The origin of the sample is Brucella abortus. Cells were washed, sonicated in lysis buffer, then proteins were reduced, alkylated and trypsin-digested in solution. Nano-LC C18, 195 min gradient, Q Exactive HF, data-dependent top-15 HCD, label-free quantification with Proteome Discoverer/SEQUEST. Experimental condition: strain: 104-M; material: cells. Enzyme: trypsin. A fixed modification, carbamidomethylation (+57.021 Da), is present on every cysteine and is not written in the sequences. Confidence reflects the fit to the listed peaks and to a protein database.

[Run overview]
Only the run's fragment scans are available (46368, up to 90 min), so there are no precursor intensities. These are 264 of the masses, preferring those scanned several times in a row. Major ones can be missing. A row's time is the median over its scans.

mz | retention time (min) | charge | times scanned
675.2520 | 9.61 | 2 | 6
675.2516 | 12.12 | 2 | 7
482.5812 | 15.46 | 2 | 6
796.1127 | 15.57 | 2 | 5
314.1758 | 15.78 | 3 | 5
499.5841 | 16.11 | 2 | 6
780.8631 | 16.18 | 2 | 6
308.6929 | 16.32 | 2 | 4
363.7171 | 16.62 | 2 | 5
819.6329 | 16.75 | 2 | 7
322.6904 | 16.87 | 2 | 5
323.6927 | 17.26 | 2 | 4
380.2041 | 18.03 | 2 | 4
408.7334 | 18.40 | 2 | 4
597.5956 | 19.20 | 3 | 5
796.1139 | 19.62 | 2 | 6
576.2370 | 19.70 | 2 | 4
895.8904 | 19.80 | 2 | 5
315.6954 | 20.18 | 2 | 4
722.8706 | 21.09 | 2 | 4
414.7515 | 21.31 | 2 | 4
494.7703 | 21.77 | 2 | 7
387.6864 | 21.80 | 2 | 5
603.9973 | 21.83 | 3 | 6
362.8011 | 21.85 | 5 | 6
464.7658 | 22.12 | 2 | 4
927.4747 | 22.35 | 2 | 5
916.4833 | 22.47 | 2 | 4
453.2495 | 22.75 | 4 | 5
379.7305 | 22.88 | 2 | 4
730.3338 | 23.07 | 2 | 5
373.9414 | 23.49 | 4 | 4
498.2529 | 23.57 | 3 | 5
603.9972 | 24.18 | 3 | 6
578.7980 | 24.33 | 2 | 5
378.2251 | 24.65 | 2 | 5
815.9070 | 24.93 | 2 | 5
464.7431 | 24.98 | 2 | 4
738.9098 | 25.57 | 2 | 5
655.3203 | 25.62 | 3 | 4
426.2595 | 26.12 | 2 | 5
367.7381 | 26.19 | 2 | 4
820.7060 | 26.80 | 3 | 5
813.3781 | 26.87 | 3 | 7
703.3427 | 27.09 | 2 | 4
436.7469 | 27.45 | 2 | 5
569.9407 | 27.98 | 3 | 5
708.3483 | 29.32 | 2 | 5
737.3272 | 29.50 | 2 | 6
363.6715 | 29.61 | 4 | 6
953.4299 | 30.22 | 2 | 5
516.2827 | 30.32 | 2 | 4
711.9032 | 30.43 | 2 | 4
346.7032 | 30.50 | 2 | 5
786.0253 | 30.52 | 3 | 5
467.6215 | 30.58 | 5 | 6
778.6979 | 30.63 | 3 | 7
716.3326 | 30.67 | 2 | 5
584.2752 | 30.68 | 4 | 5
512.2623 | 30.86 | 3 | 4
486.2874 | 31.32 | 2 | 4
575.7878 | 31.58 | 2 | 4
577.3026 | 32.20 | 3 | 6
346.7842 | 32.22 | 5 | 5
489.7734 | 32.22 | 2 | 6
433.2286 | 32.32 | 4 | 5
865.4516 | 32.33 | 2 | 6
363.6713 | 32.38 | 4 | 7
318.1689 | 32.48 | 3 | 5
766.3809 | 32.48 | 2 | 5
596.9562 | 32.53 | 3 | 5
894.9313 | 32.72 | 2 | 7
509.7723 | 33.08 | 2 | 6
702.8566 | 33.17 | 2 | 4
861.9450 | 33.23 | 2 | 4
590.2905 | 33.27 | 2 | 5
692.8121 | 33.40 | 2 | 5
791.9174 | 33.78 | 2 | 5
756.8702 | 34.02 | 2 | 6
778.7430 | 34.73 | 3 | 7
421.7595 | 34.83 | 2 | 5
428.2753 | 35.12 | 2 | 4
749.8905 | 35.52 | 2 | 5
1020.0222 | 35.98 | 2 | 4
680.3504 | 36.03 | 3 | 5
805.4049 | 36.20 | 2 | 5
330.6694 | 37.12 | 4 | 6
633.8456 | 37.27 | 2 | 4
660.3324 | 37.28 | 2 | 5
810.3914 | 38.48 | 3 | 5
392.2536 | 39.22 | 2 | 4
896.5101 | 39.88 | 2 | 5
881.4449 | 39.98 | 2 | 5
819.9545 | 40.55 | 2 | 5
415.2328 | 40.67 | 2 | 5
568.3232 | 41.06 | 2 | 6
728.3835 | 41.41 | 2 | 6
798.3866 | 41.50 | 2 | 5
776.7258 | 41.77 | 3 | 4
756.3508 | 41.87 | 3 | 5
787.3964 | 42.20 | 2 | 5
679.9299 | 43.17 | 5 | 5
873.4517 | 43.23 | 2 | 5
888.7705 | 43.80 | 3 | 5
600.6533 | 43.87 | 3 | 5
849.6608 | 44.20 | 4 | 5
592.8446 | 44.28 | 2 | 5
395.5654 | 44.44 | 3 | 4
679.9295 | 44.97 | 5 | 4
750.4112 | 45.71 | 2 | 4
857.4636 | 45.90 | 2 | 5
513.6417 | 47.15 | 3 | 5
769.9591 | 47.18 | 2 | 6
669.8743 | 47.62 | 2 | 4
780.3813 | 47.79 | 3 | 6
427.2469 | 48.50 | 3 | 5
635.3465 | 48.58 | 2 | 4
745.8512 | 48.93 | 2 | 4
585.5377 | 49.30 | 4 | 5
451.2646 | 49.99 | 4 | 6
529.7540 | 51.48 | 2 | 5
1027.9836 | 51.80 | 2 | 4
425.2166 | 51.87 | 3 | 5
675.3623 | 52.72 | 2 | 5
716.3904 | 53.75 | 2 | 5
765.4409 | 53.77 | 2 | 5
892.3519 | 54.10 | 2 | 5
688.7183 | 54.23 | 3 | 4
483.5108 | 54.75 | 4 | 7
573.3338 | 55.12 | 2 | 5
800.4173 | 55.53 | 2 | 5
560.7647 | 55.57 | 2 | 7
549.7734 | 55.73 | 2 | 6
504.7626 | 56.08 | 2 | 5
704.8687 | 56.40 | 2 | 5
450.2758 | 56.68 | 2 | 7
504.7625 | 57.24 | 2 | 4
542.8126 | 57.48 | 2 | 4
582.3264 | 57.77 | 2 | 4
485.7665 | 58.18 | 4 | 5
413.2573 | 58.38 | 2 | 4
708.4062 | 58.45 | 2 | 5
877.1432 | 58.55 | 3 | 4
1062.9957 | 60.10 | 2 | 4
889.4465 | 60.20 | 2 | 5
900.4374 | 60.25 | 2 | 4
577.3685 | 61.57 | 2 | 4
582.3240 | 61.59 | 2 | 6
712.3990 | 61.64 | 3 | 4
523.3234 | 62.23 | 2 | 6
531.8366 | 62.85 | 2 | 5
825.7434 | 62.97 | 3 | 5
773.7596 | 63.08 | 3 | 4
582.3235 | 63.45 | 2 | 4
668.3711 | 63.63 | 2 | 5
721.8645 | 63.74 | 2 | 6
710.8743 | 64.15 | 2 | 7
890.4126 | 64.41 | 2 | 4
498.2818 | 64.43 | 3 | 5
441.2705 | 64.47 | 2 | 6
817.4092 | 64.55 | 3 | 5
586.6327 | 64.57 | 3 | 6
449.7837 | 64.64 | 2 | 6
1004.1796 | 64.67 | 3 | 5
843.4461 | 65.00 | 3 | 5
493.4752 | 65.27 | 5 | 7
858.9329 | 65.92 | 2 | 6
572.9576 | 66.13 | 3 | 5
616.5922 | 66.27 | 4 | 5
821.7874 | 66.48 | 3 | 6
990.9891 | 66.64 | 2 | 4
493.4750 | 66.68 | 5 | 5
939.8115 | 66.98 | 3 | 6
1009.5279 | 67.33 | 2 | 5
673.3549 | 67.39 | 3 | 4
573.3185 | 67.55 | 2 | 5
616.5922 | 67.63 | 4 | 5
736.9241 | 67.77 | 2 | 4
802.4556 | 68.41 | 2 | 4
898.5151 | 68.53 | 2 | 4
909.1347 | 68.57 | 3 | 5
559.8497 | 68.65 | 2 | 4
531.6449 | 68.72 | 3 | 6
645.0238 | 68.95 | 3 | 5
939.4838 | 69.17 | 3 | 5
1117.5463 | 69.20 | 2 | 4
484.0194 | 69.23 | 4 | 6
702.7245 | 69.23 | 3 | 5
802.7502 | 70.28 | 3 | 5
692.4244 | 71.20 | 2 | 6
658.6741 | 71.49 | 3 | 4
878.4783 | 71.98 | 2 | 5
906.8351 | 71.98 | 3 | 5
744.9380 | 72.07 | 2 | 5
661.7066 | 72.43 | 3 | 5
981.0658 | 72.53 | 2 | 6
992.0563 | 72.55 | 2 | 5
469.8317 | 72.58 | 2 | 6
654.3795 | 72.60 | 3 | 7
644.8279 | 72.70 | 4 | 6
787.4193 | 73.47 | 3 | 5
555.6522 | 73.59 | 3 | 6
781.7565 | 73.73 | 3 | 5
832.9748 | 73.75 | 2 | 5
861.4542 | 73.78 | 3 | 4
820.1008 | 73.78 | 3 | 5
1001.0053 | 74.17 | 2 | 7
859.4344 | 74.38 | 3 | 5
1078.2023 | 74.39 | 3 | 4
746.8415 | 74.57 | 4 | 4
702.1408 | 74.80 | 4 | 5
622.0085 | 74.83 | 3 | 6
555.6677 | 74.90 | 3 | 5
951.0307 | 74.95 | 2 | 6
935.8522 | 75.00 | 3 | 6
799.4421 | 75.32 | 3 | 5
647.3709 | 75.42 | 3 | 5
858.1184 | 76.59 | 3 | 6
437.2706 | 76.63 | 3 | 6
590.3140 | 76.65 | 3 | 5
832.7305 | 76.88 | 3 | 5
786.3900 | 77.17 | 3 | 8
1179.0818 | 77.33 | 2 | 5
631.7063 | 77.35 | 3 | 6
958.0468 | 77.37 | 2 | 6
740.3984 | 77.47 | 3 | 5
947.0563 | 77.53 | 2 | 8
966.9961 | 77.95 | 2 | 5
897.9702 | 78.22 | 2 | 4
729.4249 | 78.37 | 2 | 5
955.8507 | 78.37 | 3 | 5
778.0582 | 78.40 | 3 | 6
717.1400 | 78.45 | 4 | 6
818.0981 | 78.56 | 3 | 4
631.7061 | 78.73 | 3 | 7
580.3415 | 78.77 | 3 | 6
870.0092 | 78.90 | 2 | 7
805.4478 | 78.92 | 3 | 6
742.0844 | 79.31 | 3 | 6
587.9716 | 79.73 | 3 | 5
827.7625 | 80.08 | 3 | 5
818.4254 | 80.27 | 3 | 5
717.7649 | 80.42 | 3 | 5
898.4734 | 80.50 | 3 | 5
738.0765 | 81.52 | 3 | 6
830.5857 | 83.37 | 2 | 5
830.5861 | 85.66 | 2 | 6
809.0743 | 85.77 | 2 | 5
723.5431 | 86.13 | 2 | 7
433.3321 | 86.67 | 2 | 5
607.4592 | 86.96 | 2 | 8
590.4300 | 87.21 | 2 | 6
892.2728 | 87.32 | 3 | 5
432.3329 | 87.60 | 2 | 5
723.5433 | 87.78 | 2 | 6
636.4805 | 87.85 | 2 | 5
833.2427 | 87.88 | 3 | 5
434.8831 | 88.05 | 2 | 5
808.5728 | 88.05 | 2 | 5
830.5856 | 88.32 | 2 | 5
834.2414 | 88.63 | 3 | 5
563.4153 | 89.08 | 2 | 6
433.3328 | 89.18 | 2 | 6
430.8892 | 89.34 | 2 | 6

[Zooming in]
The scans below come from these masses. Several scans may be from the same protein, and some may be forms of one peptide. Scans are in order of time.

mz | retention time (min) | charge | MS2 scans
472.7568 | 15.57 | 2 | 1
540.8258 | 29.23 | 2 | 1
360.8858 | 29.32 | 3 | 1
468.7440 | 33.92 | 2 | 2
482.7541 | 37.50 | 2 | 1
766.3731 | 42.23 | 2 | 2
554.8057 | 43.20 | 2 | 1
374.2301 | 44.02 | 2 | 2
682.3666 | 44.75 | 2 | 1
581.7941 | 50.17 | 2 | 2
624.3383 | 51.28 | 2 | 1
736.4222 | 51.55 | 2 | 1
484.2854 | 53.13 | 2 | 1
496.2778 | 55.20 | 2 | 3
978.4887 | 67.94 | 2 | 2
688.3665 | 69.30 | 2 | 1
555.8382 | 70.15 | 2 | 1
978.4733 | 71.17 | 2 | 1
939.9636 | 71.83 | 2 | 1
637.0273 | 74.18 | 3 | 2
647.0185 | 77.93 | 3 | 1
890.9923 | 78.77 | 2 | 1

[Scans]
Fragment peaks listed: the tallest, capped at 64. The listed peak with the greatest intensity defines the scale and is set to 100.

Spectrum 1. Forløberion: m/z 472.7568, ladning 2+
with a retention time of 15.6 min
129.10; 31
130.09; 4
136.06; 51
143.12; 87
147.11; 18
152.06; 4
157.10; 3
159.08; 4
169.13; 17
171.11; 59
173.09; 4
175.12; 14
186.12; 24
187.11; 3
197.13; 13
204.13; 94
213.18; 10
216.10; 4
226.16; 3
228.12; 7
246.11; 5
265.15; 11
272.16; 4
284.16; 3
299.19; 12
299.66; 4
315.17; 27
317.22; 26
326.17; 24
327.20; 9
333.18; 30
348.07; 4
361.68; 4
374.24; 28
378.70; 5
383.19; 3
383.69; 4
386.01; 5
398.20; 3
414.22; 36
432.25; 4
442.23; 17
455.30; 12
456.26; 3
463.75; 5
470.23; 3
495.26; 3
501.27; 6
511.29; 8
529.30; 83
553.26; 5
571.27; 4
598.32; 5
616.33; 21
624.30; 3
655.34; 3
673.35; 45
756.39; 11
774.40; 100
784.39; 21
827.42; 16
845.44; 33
Ion assignments:
129.10 y1-H2O
130.09 y1-NH3
143.12 a2
147.11 y1
159.08 int TG
169.13 int PV-CO
171.11 b2
173.09 int AT
186.12 y2-H2O
187.11 y2-NH3
197.13 int PV
204.13 y2
246.11 int TGS
265.15 y5++
272.16 b3
284.16 int SPV
299.66 y6-H2O++
315.17 y3-H2O
326.17 int PVE
333.18 y3
378.70 y8-H2O++
398.20 b5-H2O
414.22 y9-H2O++
432.25 y4
463.75 parent-H2O++
495.26 b6-H2O
511.29 y5-H2O
529.30 y5
598.32 y6-H2O
616.33 y6
655.34 y7-H2O
673.35 y7
756.39 y8-H2O
774.40 y8
827.42 y9-H2O
845.44 y9
ID: VATGSPVEGK
Reliability: 0.99
Protein: DNA ligase (ligA, Q57C89)

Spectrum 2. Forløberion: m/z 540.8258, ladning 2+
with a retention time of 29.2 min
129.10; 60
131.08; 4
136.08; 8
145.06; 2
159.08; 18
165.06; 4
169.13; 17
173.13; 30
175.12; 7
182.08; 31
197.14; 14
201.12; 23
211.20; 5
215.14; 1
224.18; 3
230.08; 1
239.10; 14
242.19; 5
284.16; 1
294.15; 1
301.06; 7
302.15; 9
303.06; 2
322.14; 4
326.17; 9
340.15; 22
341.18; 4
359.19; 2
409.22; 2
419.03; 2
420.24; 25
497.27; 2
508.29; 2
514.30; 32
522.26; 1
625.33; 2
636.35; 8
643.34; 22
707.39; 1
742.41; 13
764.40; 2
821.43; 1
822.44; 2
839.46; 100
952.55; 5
Ion assignments:
175.12 y1
224.18 b2-H2O
242.19 b2
326.17 int PVE
420.24 y7++
497.27 y4-NH3
514.30 y4
625.33 y5-H2O
643.34 y5
742.41 y6
822.44 y7-NH3
839.46 y7
952.55 y8
ID: KIPVEPIER
Reliability: 0.99
Protein: FucU, fucose operon fucU protein (fucU, Q57CG6)

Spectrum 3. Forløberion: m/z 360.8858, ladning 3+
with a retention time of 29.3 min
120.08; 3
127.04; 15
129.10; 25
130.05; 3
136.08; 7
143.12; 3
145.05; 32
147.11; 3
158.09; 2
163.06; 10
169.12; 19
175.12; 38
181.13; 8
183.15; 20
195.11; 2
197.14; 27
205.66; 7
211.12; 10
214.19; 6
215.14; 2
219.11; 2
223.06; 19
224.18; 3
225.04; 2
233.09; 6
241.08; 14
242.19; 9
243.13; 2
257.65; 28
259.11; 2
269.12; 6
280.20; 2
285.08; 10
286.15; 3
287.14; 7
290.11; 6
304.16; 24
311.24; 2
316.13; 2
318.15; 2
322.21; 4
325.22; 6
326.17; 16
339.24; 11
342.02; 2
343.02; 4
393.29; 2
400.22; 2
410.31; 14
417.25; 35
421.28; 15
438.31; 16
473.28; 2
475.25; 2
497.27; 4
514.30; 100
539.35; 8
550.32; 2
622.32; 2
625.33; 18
The same neutral mass as scan 2, at another charge and at about the same time. Shared peaks include scan 2's b2, y1 and y4.
Ion assignments:
158.09 y1-NH3
175.12 y1
214.19 a2
215.14 int IE-CO
224.18 b2-H2O
242.19 b2
243.13 int IE
257.65 y4++
286.15 y2-H2O
287.14 y2-NH3
304.16 y2
311.24 a3
322.21 b3-NH3
326.17 int PVE
339.24 b3
400.22 y3-NH3
410.31 a4
417.25 y3
421.28 b4-NH3
438.31 b4
497.27 y4-NH3
514.30 y4
550.32 b5-NH3
625.33 y5-H2O
ID: KIPVEPIER
Reliability: 0.99
Protein: FucU, fucose operon fucU protein (fucU, Q57CG6)

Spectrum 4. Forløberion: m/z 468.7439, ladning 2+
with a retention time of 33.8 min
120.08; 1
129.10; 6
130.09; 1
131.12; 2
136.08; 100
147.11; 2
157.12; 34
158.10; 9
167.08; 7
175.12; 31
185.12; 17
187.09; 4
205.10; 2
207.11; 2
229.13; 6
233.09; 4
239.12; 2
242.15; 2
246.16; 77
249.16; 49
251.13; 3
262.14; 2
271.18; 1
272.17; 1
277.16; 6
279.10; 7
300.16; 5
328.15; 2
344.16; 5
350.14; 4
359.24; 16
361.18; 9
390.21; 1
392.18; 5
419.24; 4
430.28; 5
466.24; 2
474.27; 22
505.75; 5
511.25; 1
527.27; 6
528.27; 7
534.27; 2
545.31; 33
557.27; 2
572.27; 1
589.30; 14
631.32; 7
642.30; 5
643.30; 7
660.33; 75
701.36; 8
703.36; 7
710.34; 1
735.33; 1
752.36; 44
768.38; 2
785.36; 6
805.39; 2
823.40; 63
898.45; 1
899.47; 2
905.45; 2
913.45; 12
Ion assignments:
136.08 imm. Y
175.12 y1
229.13 y2-NH3
246.16 y2
249.16 a2
277.16 b2
279.10 int YD
300.16 int DAI
344.16 y3-NH3
350.14 int YDA
361.18 y3
392.18 b3
474.27 y4
545.31 y5
643.30 y6-NH3
660.33 y6
805.39 y7-H2O
823.40 y7
ID: LYDAIDAR
Reliability: 0.99
Protein: DNA ligase (ligA, Q57C89)

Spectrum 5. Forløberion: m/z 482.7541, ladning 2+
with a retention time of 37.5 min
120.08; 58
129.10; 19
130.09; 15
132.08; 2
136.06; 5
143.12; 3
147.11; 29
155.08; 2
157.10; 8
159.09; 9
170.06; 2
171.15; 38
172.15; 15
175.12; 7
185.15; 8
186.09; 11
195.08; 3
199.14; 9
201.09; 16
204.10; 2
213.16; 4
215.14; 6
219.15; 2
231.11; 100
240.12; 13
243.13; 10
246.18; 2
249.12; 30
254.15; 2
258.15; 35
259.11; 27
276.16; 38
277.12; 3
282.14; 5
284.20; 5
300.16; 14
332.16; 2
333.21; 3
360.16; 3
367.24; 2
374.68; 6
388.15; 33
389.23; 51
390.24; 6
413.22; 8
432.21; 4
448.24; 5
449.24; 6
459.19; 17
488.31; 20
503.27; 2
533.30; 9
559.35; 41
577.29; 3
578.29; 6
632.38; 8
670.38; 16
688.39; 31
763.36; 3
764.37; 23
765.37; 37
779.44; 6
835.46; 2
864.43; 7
Ion assignments:
120.08 imm. F
130.09 y1-NH3
147.11 y1
201.09 int EA
213.16 int VI
215.14 int IE-CO
243.13 int IE
249.12 a2
258.15 y2-H2O
259.11 b2-H2O
276.16 y2
277.12 b2
282.14 int EAV-H2O
284.20 int AVI
300.16 int EAV
388.15 b3-H2O
459.19 b4-H2O
488.31 y4
559.35 y5
670.38 y6-H2O
688.39 y6
835.46 y7
ID: EFEAVIEK
Reliability: 0.99
Protein: FucU, fucose operon fucU protein (fucU, Q57CG6)
Probable second peptide in the scan: VVWEDSVK (2+), giving b2 199.14, y2 246.18, y3 333.21, y4 448.24, y5 577.29, y6 763.36

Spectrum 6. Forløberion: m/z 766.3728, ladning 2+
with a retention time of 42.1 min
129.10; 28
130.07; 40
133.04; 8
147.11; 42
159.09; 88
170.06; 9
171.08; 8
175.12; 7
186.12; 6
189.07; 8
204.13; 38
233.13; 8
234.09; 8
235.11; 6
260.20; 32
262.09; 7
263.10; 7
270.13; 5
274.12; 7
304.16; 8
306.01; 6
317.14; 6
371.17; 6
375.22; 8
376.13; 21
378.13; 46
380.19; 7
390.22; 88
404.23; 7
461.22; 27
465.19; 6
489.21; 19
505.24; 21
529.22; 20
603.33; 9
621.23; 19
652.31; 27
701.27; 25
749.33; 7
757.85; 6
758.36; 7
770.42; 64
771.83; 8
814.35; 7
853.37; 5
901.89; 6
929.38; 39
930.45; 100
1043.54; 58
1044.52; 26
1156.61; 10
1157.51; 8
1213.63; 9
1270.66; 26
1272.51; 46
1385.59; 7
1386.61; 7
Ion assignments:
133.04 a1
175.12 y1
234.09 a2
262.09 b2
304.16 y2
371.17 int ICP
376.13 b4
461.22 a5
489.21 b5
757.85 parent-NH3++
770.42 y7
930.45 y8
1043.54 y9
1156.61 y10
1213.63 y11
1270.66 y12
ID: CTGGLICPAQAVER
Reliability: 0.99
Protein: DNA ligase (ligA, Q57C89)

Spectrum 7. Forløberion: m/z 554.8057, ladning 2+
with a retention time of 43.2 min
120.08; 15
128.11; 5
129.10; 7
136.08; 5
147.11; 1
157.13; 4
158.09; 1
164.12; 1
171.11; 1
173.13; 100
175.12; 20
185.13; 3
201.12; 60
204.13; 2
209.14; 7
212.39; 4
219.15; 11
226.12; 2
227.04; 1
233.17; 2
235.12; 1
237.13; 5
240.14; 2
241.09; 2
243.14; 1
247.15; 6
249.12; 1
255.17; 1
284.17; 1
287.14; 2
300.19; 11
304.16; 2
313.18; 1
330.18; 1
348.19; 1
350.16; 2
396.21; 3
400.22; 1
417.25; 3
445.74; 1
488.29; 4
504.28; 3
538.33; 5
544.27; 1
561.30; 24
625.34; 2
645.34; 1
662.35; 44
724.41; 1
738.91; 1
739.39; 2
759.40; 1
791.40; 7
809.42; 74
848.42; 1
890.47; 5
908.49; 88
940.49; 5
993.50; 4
Ion assignments:
120.08 imm. F
158.09 y1-NH3
173.13 a2
175.12 y1
201.12 b2
219.15 int VF-CO
243.14 int LE
247.15 int VF
249.12 int FT
287.14 y2-NH3
300.19 b3
304.16 y2
330.18 int VFT-H2O
348.19 int VFT
396.21 y7-H2O++
400.22 y3-NH3
417.25 y3
445.74 y8-H2O++
504.28 y4
544.27 y5-NH3
561.30 y5
662.35 y6
791.40 y7-H2O
809.42 y7
890.47 y8-H2O
908.49 y8
ID: TVVFTGSLER
Reliability: 0.99
Protein: DNA ligase (ligA, Q57C89)

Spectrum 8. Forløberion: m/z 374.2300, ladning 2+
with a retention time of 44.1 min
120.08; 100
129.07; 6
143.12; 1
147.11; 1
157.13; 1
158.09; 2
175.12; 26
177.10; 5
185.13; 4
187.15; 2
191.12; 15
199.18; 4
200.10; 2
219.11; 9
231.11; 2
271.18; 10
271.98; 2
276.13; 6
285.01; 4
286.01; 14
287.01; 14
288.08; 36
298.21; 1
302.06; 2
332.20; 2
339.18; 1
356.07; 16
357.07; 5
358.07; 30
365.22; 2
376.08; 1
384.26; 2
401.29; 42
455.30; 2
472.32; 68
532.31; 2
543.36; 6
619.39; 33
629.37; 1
Ion assignments:
120.08 imm. F
129.07 b2
157.13 int AI-CO
158.09 y1-NH3
175.12 y1
185.13 int AI
191.12 int AF-CO
219.11 int AF
271.18 y2-NH3
276.13 b3
332.20 int FAI
365.22 parent-H2O++
384.26 y3-NH3
401.29 y3
455.30 y4-NH3
472.32 y4
619.39 y5
ID: GAFAIIR
Reliability: 0.90
Protein: FucU, fucose operon fucU protein (fucU, Q57CG6)

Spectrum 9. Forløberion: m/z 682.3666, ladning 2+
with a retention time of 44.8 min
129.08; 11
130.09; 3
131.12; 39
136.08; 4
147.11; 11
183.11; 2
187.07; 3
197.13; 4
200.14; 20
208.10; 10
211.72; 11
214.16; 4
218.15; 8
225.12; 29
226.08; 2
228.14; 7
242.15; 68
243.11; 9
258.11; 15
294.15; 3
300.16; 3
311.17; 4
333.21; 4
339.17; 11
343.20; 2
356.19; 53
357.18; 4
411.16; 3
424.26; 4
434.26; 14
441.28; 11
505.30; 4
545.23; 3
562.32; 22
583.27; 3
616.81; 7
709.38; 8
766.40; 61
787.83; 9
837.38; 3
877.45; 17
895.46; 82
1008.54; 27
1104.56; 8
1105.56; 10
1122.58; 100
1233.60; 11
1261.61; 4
Ion assignments:
130.09 y1-NH3
147.11 y1
187.07 int EG
200.14 int NI-CO
214.16 a2
225.12 b2-NH3
228.14 int NI
242.15 b2
243.11 int QN
300.16 int IEG
333.21 y3
339.17 b3-NH3
356.19 b3
434.26 y4
505.30 y5
562.32 y6
616.81 y12-H2O++
709.38 y7
766.40 y8
877.45 y9-H2O
895.46 y9
1008.54 y10
1104.56 y11-H2O
1105.56 y11-NH3
1122.58 y11
1233.60 y12-NH3
ID: LQNIEGFGATSVK
Reliability: 0.99
Protein: DNA ligase (ligA, Q57C89)

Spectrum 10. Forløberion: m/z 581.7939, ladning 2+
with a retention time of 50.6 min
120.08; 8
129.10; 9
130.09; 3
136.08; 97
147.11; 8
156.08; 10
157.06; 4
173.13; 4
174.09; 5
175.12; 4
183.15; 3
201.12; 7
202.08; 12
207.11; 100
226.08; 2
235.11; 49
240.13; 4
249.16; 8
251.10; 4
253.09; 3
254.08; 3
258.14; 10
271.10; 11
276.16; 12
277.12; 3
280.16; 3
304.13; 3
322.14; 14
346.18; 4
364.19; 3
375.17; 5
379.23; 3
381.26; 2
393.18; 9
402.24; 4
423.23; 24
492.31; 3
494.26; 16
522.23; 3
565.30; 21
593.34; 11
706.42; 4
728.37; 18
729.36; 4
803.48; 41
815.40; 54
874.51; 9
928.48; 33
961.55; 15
Ion assignments:
120.08 imm. F
129.10 y1-H2O
130.09 y1-NH3
136.08 imm. Y
147.11 y1
173.13 int LS-CO
201.12 int LS
207.11 a2
235.11 b2
251.10 int SY
258.14 y2-H2O
276.16 y2
277.12 int FE
304.13 int SYA-H2O
322.14 int SYA
393.18 int SYAA
423.23 y3
494.26 y4
565.30 y5
728.37 y6
815.40 y7
928.48 y8
ID: AYLSYAAFEK
Reliability: 0.99
Protein: DNA ligase (ligA, Q57C89)

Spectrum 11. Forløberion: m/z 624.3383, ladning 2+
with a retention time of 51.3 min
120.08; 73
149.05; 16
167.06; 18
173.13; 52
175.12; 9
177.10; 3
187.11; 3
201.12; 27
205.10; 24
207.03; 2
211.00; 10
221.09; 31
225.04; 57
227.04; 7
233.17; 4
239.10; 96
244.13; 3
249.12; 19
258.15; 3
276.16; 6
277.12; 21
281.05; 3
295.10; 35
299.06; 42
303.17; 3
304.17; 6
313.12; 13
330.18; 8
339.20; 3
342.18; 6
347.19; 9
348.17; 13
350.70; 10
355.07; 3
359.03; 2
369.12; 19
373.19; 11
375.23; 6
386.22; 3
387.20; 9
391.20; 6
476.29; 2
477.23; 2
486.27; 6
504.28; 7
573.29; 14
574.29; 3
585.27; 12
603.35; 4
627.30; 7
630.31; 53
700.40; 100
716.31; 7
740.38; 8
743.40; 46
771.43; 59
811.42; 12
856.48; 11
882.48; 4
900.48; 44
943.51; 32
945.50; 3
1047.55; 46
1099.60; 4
Ion assignments:
120.08 imm. F
173.13 a2
175.12 y1
201.12 b2
330.18 b3-H2O
350.70 y6++
375.23 y3
386.22 y7++
477.23 b4
486.27 y4-H2O
504.28 y4
603.35 y5
700.40 y6
771.43 y7
900.48 y8
1047.55 y9
ID: SLFEAPVETVR
Reliability: 0.99
Protein: tRNA (guanine-N(7)-)-methyltransferase (trmB, Q57AA4)

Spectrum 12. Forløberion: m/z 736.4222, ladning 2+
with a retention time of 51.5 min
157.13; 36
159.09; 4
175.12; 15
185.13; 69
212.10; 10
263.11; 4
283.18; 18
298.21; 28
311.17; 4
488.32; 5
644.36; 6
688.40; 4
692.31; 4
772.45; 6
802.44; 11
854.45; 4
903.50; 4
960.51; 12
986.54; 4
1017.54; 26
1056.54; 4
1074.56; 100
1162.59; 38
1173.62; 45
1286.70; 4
Ion assignments:
157.13 a2
175.12 y1
298.21 b3
488.32 y4
688.40 y6
802.44 y7
903.50 y8
960.51 y9
1017.54 y10
1056.54 y11-H2O
1074.56 y11
1173.62 y12
1286.70 y13
ID: AIIVGGGTNAESLIR with an M+1 precursor
Reliability: 0.99
Protein: Bacterial sugar transferase (BruAb1_0796, Q57DX0)

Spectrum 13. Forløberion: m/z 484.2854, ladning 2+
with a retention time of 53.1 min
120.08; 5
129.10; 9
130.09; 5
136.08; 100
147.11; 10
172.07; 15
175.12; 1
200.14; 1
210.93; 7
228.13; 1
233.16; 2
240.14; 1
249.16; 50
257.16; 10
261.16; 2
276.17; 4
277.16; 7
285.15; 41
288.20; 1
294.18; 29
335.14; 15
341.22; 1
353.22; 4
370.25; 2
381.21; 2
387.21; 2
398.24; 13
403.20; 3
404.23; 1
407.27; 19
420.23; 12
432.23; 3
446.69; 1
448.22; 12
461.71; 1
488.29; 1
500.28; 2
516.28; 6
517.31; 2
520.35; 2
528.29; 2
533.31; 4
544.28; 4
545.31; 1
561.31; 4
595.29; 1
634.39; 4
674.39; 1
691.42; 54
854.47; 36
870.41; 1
Ion assignments:
120.08 imm. F
129.10 y1-H2O
130.09 y1-NH3
136.08 imm. Y
147.11 y1
172.07 int GN
200.14 int NI-CO
228.13 int NI
233.16 int IF-CO
249.16 a2
261.16 int IF
276.17 y2-H2O
277.16 b2
285.15 int GNI
294.18 y2
335.14 int YGN
341.22 int NII
398.24 int GNII
407.27 y3
420.23 a4
448.22 b4
488.29 int NIIF
520.35 y4
533.31 a5
544.28 b5-NH3
561.31 b5
634.39 y5
674.39 b6
691.42 y6
854.47 y7
ID: LYGNIIFK
Reliability: 0.99
Protein: FucU, fucose operon fucU protein (fucU, Q57CG6)

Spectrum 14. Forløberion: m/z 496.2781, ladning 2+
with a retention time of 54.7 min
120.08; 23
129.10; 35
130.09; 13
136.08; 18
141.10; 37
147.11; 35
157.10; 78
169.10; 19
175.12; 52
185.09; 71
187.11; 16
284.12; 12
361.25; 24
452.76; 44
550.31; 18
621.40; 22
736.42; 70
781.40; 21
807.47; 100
Ion assignments:
120.08 imm. F
129.10 y1-H2O
130.09 y1-NH3
141.10 int PA-CO
147.11 y1
157.10 a2
169.10 int PA
185.09 b2
284.12 int PAD
361.25 y3
452.76 y8++
621.40 y5
736.42 y6
807.47 y7
ID: SPADIFTLK
Reliability: 0.99
Protein: DNA ligase (ligA, Q57C89)

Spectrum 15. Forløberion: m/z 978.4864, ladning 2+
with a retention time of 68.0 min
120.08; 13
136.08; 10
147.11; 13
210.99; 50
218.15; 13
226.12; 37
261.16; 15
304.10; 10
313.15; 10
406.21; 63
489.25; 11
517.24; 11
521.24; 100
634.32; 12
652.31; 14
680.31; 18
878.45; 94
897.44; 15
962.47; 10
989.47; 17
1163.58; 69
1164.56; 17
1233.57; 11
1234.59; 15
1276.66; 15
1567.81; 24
Ion assignments:
120.08 imm. F
136.08 imm. Y
147.11 y1
218.15 y2
226.12 int PQ
261.16 int FI
304.10 int N[Deamidated]GM
313.15 int PQS
406.21 y4
517.24 int PQSGF
521.24 y5
634.32 y6
652.31 a6
680.31 b6
878.45 y8
989.47 y9-H2O
1163.58 y11
1276.66 y12
ID: YPQSGFIGVEPFIN[Deamidated]GMAK
Reliability: 0.99
Protein: tRNA (guanine-N(7)-)-methyltransferase (trmB, Q57AA4)

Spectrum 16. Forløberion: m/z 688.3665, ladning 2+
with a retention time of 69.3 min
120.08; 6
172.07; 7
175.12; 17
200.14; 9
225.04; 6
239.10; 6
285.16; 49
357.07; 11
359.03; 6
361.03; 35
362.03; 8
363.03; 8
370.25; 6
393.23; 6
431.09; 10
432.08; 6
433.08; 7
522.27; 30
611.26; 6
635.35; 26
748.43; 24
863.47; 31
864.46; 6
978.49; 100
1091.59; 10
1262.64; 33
Ion assignments:
120.08 imm. F
172.07 int GN
175.12 y1
285.16 b3
393.23 y3
522.27 y4
611.26 b6-NH3
635.35 y5
748.43 y6
863.47 y7
978.49 y8
1091.59 y9
1262.64 y11
ID: IGNIDDLIEFAR
Reliability: 0.99
Protein: Bacterial sugar transferase (BruAb1_0796, Q57DX0)

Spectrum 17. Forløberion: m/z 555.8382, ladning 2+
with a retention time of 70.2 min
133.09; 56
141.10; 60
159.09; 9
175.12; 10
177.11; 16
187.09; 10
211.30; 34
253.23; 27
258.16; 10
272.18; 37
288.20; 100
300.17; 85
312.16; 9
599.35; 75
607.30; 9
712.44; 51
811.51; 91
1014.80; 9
Ion assignments:
159.09 imm. W
175.12 y1
272.18 a2
288.20 y2
300.17 b2
312.16 int PVD
599.35 y5
712.44 y6
811.51 y7
ID: LWVLPVDIR
Reliability: 0.99
Protein: Bacterial sugar transferase (BruAb1_0796, Q57DX0)

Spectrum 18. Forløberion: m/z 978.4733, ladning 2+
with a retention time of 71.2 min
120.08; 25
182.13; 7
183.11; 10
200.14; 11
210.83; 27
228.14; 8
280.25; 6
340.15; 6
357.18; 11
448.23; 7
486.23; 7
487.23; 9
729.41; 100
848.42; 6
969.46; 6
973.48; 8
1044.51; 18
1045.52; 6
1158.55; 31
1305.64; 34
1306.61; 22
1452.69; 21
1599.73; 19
Ion assignments:
120.08 imm. F
200.14 a2
228.14 b2
340.15 b3-NH3
357.18 b3
448.23 y3
486.23 b4-H2O
487.23 b4-NH3
729.41 y6
969.46 parent-H2O++
973.48 y8
1044.51 y9
1158.55 y10
1305.64 y11
1452.69 y12
1599.73 y13
ID: QVEFFFNAEDPALCIR
Reliability: 0.99
Protein: DNA ligase (ligA, Q57C89)

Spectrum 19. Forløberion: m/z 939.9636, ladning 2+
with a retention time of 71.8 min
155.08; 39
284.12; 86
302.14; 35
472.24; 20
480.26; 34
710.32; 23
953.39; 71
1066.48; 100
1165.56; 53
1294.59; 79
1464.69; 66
Ion assignments:
155.08 b2-H2O
284.12 b3-H2O
302.14 b3
472.24 b5
480.26 y3
710.32 y5
953.39 y7
1066.48 y8
1165.56 y9
1294.59 y10
1464.69 y12
ID: ATELGIEVINEDDWFK
Reliability: 0.99
Protein: DNA ligase (ligA, Q57C89)

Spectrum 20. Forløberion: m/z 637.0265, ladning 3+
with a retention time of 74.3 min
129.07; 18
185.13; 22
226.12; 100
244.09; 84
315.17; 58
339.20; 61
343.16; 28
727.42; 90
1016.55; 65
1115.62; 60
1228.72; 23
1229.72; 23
Ion assignments:
129.07 b2
226.12 int PQ
244.09 b3
315.17 a4
339.20 int IPQ
343.16 b4
727.42 y13++
1115.62 y10
1228.72 y11
1229.72 y11 13C
ID: AGDVIPQIVDVVLEEGKK
Reliability: 0.90
Protein: DNA ligase (ligA, Q57C89)

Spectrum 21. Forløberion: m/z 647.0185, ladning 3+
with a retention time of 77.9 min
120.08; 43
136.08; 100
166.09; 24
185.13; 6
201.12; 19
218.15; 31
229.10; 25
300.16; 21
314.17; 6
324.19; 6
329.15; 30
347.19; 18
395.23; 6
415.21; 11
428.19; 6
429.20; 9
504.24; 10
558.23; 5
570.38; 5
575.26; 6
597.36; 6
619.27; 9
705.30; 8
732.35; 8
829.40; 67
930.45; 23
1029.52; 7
Ion assignments:
201.12 a2
300.16 int AEV
314.17 int LAE
324.19 b3-H2O
395.23 b4-H2O
415.21 y7++
504.24 y4
597.36 b6
619.27 y5
732.35 y6
829.40 y7
930.45 y8
1029.52 y9
ID: EVLAALLAEVTPLDEEAR
Reliability: 0.90
Protein: DNA ligase (ligA, Q57C89)

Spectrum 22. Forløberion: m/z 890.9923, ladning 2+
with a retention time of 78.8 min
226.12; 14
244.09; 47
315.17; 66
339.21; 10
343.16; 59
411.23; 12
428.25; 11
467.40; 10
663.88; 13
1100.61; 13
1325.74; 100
Relative to scan 20, this peptide measures about 128.09 Da lighter. Recurring here: that scan's b3 and b4. Moved by the same mass: scan 20's y11 to 1100.61 (y10 here).
Ion assignments:
226.12 int PQ
244.09 b3
315.17 y3-H2O
343.16 b4
1100.61 y10
1325.74 y12
ID: AGDVIPQIVDVVLEEGK
Reliability: 0.90
Protein: DNA ligase (ligA, Q57C89)

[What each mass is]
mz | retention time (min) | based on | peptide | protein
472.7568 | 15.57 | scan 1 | VATGSPVEGK | ligA
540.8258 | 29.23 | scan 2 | KIPVEPIER | fucU
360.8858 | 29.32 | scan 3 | KIPVEPIER | fucU
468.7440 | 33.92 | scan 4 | LYDAIDAR | ligA
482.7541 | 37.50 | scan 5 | EFEAVIEK | fucU
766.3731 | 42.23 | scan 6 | CTGGLICPAQAVER | ligA
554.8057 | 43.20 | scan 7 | TVVFTGSLER | ligA
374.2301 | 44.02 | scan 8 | GAFAIIR | fucU
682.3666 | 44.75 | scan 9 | LQNIEGFGATSVK | ligA
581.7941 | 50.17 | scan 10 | AYLSYAAFEK | ligA
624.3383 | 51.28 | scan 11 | SLFEAPVETVR | trmB
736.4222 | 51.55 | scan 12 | AIIVGGGTNAESLIR with an M+1 precursor | Bacterial sugar transferase (Q57DX0)
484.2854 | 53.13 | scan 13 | LYGNIIFK | fucU
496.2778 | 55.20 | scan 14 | SPADIFTLK | ligA
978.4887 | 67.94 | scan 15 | YPQSGFIGVEPFIN[Deamidated]GMAK | trmB
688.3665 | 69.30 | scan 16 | IGNIDDLIEFAR | Bacterial sugar transferase (Q57DX0)
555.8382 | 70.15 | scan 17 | LWVLPVDIR | Bacterial sugar transferase (Q57DX0)
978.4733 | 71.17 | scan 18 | QVEFFFNAEDPALCIR | ligA
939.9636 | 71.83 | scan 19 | ATELGIEVINEDDWFK | ligA
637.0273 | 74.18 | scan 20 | AGDVIPQIVDVVLEEGKK | ligA
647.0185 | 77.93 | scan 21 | EVLAALLAEVTPLDEEAR | ligA
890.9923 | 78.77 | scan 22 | AGDVIPQIVDVVLEEGK | ligA

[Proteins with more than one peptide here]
- Scans 1, 4, 6, 7, 9, 10, 14, 18, 19, 20, 21 and 22: 12 peptides of DNA ligase (ligA, Q57C89). These scans cover residues 402-419, 448-461, 480-504, 514-526, 528-535, 563-572, 621-658 and 699-714 of its 719 residues.
- Scans 2, 3, 5, 8 and 13: 4 peptides of FucU, fucose operon fucU protein (fucU, Q57CG6). These scans cover residues 86-93, 98-106, 115-121 and 127-134 of its 140 residues.
- Scans 11 and 15: 2 peptides of tRNA (guanine-N(7)-)-methyltransferase (trmB, Q57AA4). These scans cover residues 52-62 and 80-97 of its 233 residues.
- Scans 12, 16 and 17: 3 peptides of Bacterial sugar transferase (BruAb1_0796, Q57DX0). These scans cover residues 186-200, 234-245 and 271-279 of its 512 residues.